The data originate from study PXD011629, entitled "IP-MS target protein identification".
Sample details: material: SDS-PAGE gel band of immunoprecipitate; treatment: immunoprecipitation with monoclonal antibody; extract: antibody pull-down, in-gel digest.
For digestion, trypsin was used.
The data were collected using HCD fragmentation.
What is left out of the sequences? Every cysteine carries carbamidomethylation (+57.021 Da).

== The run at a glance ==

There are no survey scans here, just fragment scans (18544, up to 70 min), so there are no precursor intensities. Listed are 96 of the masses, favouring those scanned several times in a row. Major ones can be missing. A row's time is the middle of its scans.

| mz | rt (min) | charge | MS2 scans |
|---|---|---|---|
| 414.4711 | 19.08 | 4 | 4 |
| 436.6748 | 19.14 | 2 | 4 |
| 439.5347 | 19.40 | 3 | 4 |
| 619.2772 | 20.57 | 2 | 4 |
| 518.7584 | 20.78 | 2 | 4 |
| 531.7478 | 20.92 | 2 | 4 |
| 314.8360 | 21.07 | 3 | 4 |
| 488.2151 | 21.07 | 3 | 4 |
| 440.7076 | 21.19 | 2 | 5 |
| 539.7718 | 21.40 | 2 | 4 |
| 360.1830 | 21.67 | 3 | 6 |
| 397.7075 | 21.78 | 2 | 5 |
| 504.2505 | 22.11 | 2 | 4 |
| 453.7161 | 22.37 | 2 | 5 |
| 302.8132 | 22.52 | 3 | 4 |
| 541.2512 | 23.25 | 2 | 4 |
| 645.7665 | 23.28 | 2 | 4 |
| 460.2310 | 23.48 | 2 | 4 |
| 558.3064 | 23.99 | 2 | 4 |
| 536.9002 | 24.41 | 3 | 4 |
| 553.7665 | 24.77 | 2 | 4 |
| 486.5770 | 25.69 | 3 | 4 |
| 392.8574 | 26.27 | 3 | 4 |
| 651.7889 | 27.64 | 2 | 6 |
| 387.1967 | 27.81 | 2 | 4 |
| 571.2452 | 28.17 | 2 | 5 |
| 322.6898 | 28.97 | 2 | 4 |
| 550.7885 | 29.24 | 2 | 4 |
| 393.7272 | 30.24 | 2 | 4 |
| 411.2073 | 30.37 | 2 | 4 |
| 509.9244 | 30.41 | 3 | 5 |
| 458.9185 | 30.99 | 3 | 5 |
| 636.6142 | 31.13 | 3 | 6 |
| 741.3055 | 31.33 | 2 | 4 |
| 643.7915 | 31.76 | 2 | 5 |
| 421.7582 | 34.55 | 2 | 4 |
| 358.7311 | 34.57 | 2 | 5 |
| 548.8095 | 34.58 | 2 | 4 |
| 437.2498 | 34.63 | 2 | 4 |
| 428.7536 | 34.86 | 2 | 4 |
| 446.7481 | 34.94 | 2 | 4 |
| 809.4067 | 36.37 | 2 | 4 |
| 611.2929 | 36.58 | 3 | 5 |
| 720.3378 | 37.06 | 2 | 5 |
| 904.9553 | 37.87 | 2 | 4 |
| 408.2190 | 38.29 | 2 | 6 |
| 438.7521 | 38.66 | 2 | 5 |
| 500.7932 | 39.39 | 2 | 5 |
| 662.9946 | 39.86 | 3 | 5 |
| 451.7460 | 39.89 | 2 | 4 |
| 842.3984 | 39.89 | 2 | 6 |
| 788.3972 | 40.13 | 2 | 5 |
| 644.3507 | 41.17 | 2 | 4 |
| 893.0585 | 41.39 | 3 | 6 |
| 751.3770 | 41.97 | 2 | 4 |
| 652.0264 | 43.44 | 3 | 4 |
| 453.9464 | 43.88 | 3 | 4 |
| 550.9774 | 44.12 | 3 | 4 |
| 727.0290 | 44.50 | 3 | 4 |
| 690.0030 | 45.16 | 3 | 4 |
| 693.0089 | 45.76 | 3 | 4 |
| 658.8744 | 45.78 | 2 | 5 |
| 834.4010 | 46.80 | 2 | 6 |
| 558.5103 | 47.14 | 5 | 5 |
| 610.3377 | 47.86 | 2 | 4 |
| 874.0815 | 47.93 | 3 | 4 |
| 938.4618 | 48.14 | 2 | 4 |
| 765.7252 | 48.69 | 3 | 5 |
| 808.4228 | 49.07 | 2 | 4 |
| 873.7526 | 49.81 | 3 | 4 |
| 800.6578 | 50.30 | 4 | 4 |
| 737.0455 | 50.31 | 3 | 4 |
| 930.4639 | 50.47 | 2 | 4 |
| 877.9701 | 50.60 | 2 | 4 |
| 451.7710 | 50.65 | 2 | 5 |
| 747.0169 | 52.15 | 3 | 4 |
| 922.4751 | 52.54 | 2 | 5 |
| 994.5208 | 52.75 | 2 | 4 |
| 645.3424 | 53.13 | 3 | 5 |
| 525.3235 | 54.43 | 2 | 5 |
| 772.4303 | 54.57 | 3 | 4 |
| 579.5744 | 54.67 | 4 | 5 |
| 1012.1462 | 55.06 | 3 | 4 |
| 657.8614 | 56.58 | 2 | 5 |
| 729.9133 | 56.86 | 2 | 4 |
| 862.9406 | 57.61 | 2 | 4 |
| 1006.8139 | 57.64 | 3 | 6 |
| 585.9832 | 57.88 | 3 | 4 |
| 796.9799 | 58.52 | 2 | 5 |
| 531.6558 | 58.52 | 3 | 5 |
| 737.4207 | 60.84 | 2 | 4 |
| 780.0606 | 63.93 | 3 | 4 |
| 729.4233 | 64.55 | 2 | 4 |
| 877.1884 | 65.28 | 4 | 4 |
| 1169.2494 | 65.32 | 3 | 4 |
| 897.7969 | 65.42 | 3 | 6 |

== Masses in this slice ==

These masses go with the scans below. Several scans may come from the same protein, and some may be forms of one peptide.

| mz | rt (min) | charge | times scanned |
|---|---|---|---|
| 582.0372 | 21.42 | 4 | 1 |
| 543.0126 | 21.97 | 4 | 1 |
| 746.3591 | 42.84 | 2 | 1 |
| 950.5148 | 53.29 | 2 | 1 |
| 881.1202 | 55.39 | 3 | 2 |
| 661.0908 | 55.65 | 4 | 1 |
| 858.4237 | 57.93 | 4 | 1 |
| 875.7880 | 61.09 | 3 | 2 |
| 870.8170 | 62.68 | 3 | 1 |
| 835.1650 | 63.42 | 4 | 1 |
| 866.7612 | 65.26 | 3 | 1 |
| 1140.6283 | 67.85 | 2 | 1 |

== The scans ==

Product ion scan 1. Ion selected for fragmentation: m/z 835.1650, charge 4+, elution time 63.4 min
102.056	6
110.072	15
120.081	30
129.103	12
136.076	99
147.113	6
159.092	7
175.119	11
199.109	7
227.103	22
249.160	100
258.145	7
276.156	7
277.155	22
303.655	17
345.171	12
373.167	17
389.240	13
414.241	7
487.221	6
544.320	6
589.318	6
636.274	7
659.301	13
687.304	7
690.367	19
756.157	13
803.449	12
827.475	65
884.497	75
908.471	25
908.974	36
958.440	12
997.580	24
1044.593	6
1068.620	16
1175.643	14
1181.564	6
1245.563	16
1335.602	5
Proposed peptide: unidentified

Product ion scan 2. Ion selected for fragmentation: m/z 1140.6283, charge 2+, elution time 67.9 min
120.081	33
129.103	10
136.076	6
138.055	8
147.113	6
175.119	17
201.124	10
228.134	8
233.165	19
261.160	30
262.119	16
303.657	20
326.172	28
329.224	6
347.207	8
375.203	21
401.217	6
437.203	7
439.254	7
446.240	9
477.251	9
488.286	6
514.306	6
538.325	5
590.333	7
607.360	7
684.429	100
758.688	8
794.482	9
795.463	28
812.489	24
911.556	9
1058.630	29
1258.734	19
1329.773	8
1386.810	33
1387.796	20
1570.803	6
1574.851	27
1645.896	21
Proposed peptide: FLFGGLAGMGATVFVQPLDLVK, confident
Source protein: Mitochondrial 2-oxoglutarate/malate carrier protein (SLC25A11, Q02978, Homo sapiens)
Fragment ions: y6 684.429, immonium F 120.081, y13 1386.810, b2 261.160, y9 1058.630, y7-NH3 795.463, PLD internal 326.172, y15 1574.851, y7 812.489, FVQ internal 375.203, y16 1645.896, a2 233.165, y11 1258.734, FGG internal 262.119, TV internal 201.124, y1-H2O 129.103, y8 911.556, y7-H2O 794.482, y12 1329.773, VQ internal 228.134, PLDL internal 439.254, y1 147.113, PLDLV internal 538.325

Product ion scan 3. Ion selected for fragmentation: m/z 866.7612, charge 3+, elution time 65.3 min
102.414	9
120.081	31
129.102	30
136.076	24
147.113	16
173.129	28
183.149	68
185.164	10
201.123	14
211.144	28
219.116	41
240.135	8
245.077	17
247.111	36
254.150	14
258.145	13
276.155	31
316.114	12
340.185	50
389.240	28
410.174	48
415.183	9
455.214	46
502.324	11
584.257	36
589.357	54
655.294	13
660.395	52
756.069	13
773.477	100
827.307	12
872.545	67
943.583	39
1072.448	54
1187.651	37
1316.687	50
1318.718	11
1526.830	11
Proposed peptide: M[Oxidation]VYSTCSLNPIEDEAVIASLLEK, confident
Source protein: RNA cytosine C(5)-methyltransferase NSUN2 (NSUN2, Q08J23, Homo sapiens)
Fragment ions: y7 773.477, PI-CO internal 183.149, y8 872.545, y5 589.357, b9 1072.448, y6 660.395, y12 1316.687, PIE internal 340.185, b3 410.174, PIED internal 455.214, a2 219.116, y9 943.583, y11 1187.651, b2 247.111, PIEDE internal 584.257, y2 276.155, y1-H2O 129.102, PI internal 211.144, y3 389.240, SL-CO internal 173.129, immonium Y 136.076, ED internal 245.077, y1 147.113, SL internal 201.123, PIEDEA internal 655.294, y2-H2O 258.145, DEA internal 316.114, b7-H2O 827.307, y14 1526.830, y4 502.324, DEAV internal 415.183

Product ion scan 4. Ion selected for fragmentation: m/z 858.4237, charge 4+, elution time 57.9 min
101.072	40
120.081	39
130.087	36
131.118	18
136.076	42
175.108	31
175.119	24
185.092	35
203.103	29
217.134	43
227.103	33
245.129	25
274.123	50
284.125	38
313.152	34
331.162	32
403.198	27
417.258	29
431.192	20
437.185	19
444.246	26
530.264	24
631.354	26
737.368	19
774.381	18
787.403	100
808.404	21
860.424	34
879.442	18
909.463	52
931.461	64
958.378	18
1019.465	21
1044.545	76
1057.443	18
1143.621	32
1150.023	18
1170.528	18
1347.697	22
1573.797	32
Proposed peptide: TTQLIEM[Oxidation]LHADMNVPFPEGFVIANDVDNKR, possible or TTQLIEMLHADM[Oxidation]NVPFPEGFVIANDVDNKR, possible
The peaks do not settle the modification site.
Source protein: RNA cytosine C(5)-methyltransferase NSUN2 (NSUN2, Q08J23, Homo sapiens)
Fragment ions (first sequence): y14++ 787.403, y9 1044.545, y8 931.461, y16++ 909.463, PF-CO internal 217.134, immonium Q 101.072, immonium F 120.081, PEG internal 284.125, b2-H2O 185.092, b3-H2O 313.152, y7 860.424, PE internal 227.103, y14 1573.797, b3 331.162, y10 1143.621, a2 175.108, b2 203.103, y3 417.258, y5 631.354, b4 444.246, PF internal 245.129, PEGFV internal 530.264, y1 175.119, y12 1347.697, FPEG internal 431.192

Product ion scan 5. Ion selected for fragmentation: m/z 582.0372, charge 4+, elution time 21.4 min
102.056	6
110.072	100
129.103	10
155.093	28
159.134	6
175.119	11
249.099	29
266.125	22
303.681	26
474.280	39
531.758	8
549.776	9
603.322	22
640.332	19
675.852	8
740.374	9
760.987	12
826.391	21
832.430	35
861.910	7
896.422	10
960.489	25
Proposed peptide: RLQQQQRPEDAEDGAEGGGKR, probable
Source protein: RNA cytosine C(5)-methyltransferase NSUN2 (NSUN2, Q08J23, Homo sapiens)
Fragment ions: y5 474.280, y6 603.322, b14++ 826.391, b10++ 640.332, y1 175.119, b12++ 740.374, b11++ 675.852, b15++ 861.910, immonium E 102.056

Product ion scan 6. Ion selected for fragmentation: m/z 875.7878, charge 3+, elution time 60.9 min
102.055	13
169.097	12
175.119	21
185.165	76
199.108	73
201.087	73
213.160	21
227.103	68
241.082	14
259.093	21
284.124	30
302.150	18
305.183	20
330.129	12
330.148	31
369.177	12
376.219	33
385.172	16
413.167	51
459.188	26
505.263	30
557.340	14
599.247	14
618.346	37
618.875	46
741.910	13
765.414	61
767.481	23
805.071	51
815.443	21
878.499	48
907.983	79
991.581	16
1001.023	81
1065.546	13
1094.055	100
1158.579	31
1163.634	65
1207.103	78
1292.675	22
Proposed peptide: IVPEGEWGQFMDALREPLPATLR, confident
Source protein: RNA cytosine C(5)-methyltransferase NSUN2 (NSUN2, Q08J23, Homo sapiens)
Fragment ions: y19++ 1094.055, y17++ 1001.023, y16++ 907.983, y21++ 1207.103, a2 185.165, PE-CO internal 199.108, PE internal 227.103, PEGE internal 413.167, y21+++ 805.071, y11++ 618.875, y20++ 1158.579, PEG internal 284.124, y7 767.481, y14++ 815.443, b2 213.160, y1 175.119, PEGEW internal 599.247, y5 557.340, immonium E 102.055, y13++ 741.910, y18++ 1065.546, PA internal 169.097

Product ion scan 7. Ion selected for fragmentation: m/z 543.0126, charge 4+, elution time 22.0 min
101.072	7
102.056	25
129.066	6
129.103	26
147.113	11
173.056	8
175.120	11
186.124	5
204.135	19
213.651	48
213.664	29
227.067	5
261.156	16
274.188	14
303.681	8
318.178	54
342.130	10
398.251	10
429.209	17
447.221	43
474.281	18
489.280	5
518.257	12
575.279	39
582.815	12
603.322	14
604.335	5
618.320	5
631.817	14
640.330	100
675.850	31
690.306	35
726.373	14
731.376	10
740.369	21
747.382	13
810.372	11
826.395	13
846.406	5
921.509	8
Compared with scan 5, the neutral mass is about 156.10 Da lighter. The peaks in common include that scan's b10++, b11++, b12++ and b14++. Moved by the same mass: scan 5's y5 to 318.178 (y4 here), y6 to 447.221 (y5 here).
Proposed peptide: RLQQQQRPEDAEDGAEGGGK, confident
Source protein: RNA cytosine C(5)-methyltransferase NSUN2 (NSUN2, Q08J23, Homo sapiens)
Fragment ions: b10++ 640.330, y4 318.178, y5 447.221, y7 575.279, y8 690.306, b11++ 675.850, y1-H2O 129.103, immonium E 102.056, b12++ 740.369, y2 204.135, y5-H2O 429.209, y3 261.156, b10-NH3++ 631.817, b14++ 826.395, b9++ 582.815, y6 518.257, y1 147.113, PED internal 342.130, b3 398.251, DG internal 173.056, b7-NH3 921.509, immonium Q 101.072, GA internal 129.066, y2-H2O 186.124

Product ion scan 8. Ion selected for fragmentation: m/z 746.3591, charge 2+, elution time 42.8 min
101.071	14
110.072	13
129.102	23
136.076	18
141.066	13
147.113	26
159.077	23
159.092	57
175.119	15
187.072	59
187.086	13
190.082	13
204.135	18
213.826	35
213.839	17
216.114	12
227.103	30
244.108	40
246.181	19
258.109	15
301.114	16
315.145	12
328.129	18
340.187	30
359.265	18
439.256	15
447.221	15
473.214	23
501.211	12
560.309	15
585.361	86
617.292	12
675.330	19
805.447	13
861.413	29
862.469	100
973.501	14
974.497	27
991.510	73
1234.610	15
Proposed peptide: GEAGWEGGYPEIVK, confident
Source protein: RNA cytosine C(5)-methyltransferase NSUN2 (NSUN2, Q08J23, Homo sapiens)
Fragment ions: y8 862.469, y5 585.361, y9 991.510, b2 187.072, immonium W 159.092, GW internal 244.108, PEI internal 340.187, PE internal 227.103, y1 147.113, a2 159.077, y1-H2O 129.102, a5 473.214, y2 246.181, y3 359.265, immonium Y 136.076, PEIV internal 439.256, y11 1234.610, b3 258.109, y9-H2O 973.501, y7 805.447, b5 501.211, AGW internal 315.145, GW-CO internal 216.114
Probable second peptide in the scan: DGQAM[Oxidation]LWDLNEGK/2 at m/z 746.84, with y2 204.135, b3 301.114, y4 447.221, y6 675.330, y7 861.413, y8 974.497

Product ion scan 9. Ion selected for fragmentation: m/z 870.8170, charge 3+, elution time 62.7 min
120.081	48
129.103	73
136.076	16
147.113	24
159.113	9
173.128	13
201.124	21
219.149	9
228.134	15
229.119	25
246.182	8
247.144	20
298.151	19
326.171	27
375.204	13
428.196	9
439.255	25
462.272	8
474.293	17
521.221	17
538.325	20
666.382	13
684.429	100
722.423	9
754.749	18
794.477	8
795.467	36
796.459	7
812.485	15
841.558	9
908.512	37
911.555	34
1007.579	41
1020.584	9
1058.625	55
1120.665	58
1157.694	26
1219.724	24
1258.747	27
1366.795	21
Relative to scan 2, the neutral mass is about 330.19 Da heavier. Recurring here: scan 2's y1, y6, y7, y8, y9 and y11.
Proposed peptide: SVKFLFGGLAGM[Oxidation]GATVFVQPLDLVK, confident
Source protein: Mitochondrial 2-oxoglutarate/malate carrier protein (SLC25A11, Q02978, Homo sapiens)
Fragment ions: y6 684.429, y1-H2O 129.103, y9 1058.625, immonium F 120.081, y7-NH3 795.467, y8 911.555, PLD internal 326.171, y11 1258.747, y10 1157.694, PLDL internal 439.255, LD internal 229.119, y1 147.113, TV internal 201.124, VF internal 247.144, PLDLV internal 538.325, y4 474.293, y7 812.485, VQ internal 228.134, TV-CO internal 173.128, FVQ internal 375.204, a2 159.113, VF-CO internal 219.149, b6 722.423, b10 1020.584, y7-H2O 794.477, b4 462.272, y2 246.182

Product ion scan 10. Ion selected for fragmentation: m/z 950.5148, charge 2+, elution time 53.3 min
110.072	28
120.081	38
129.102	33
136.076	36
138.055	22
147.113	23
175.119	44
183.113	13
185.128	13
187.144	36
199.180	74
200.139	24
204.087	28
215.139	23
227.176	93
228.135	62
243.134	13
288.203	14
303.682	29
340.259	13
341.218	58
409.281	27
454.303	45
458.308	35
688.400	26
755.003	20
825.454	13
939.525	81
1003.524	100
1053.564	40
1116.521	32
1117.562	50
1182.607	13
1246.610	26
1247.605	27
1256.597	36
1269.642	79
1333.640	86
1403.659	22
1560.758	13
Proposed peptide: LLLNLSENPAM[Oxidation]TEGLLR, confident
Source protein: Armadillo repeat-containing protein 10 (ARMC10, Q8N2F6, Homo sapiens)
Fragment ions: y9 1003.524, b2 227.176, y12 1333.640, y9-CH4SO 939.525, y12-CH4SO 1269.642, a2 199.180, LN internal 228.135, LLN internal 341.218, y10 1117.562, b4 454.303, y1 175.119, y10-CH4SO 1053.564, y4 458.308, y11 isotope 1247.605, y6 688.400, y11 1246.610, LN-CO internal 200.139, y2 288.203, y11-CH4SO 1182.607, b3 340.259, y14 1560.758

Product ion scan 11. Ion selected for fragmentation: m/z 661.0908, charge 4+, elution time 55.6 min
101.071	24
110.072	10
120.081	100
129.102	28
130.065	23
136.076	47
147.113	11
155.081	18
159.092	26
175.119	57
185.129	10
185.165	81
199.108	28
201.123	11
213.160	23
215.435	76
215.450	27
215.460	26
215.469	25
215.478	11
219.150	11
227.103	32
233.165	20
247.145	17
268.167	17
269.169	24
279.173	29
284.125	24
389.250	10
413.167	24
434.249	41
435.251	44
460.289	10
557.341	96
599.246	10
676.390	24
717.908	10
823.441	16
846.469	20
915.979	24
Relative to scan 6, the neutral mass is about 15.99 Da heavier. The peaks in common include that scan's b2, y1 and y5. Shifted by that mass, divided by the ion's charge: scan 6's y14++ to 823.441, y16++ to 915.979.
Proposed peptide: IVPEGEWGQFM[Oxidation]DALREPLPATLR, probable
Source protein: RNA cytosine C(5)-methyltransferase NSUN2 (NSUN2, Q08J23, Homo sapiens)
Fragment ions: immonium F 120.081, y5 557.341, a2 185.165, y1 175.119, PE internal 227.103, y5++ 279.173, PE-CO internal 199.108, immonium W 159.092, immonium Q 101.071, PEGE internal 413.167, y16++ 915.979, y12++ 676.390, PEG internal 284.125, b2 213.160, y14++ 823.441, y4 460.289, AL internal 185.129, y3 389.250, PEGEW internal 599.246

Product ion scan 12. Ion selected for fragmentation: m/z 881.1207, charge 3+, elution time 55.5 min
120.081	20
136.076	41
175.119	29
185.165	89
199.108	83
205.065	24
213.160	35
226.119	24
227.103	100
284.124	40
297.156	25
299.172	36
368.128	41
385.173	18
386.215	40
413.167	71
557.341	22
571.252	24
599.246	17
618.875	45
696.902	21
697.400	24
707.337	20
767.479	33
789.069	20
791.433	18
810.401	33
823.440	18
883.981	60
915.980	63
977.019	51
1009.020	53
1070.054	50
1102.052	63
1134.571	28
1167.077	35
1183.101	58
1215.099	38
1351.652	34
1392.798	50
Same neutral mass as scan 11, in a different charge state and at about the same time. The peaks in common include scan 11's b2, y1, y5, y14++ and y16++.
Proposed peptide: IVPEGEWGQFM[Oxidation]DALREPLPATLR, probable
Source protein: RNA cytosine C(5)-methyltransferase NSUN2 (NSUN2, Q08J23, Homo sapiens)
Fragment ions: a2 185.165, PEGE internal 413.167, y16++ 915.980, y19++ 1102.052, y16-CH4SO++ 883.981, y21-CH4SO++ 1183.101, y17++ 1009.020, y17-CH4SO++ 977.019, y19-CH4SO++ 1070.054, y11++ 618.875, PEG internal 284.124, y21++ 1215.099, b2 213.160, y21+++ 810.401, y7 767.479, y1 175.119, y5 557.341, immonium F 120.081, y14++ 823.440, PEGEW internal 599.246

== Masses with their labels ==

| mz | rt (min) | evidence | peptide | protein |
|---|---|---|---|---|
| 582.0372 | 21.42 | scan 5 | RLQQQQRPEDAEDGAEGGGKR | NSUN2 |
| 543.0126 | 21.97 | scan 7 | RLQQQQRPEDAEDGAEGGGK | NSUN2 |
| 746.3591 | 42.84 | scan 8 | GEAGWEGGYPEIVK | NSUN2 |
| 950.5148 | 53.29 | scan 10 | LLLNLSENPAM[Oxidation]TEGLLR | ARMC10 |
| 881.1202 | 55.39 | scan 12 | IVPEGEWGQFM[Oxidation]DALREPLPATLR | NSUN2 |
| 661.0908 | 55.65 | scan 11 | IVPEGEWGQFM[Oxidation]DALREPLPATLR | NSUN2 |
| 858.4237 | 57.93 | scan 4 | TTQLIEM[Oxidation]LHADMNVPFPEGFVIANDVDNKR (site uncertain) | NSUN2 |
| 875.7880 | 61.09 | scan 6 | IVPEGEWGQFMDALREPLPATLR | NSUN2 |
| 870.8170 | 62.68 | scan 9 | SVKFLFGGLAGM[Oxidation]GATVFVQPLDLVK | SLC25A11 |
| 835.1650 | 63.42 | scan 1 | unknown | - |
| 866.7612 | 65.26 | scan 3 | M[Oxidation]VYSTCSLNPIEDEAVIASLLEK | NSUN2 |
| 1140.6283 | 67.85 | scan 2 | FLFGGLAGMGATVFVQPLDLVK | SLC25A11 |

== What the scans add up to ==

- Scans 2 and 9: 2 peptides of Mitochondrial 2-oxoglutarate/malate carrier protein (SLC25A11, Q02978, Homo sapiens). These scans cover residues 22-46 of its 314 residues.
- Scans 3, 4, 5, 6, 7, 8, 11 and 12: 6 peptides of RNA cytosine C(5)-methyltransferase NSUN2 (NSUN2, Q08J23, Homo sapiens). These scans cover residues 9-43, 57-79, 191-220 and 316-338 of its 767 residues.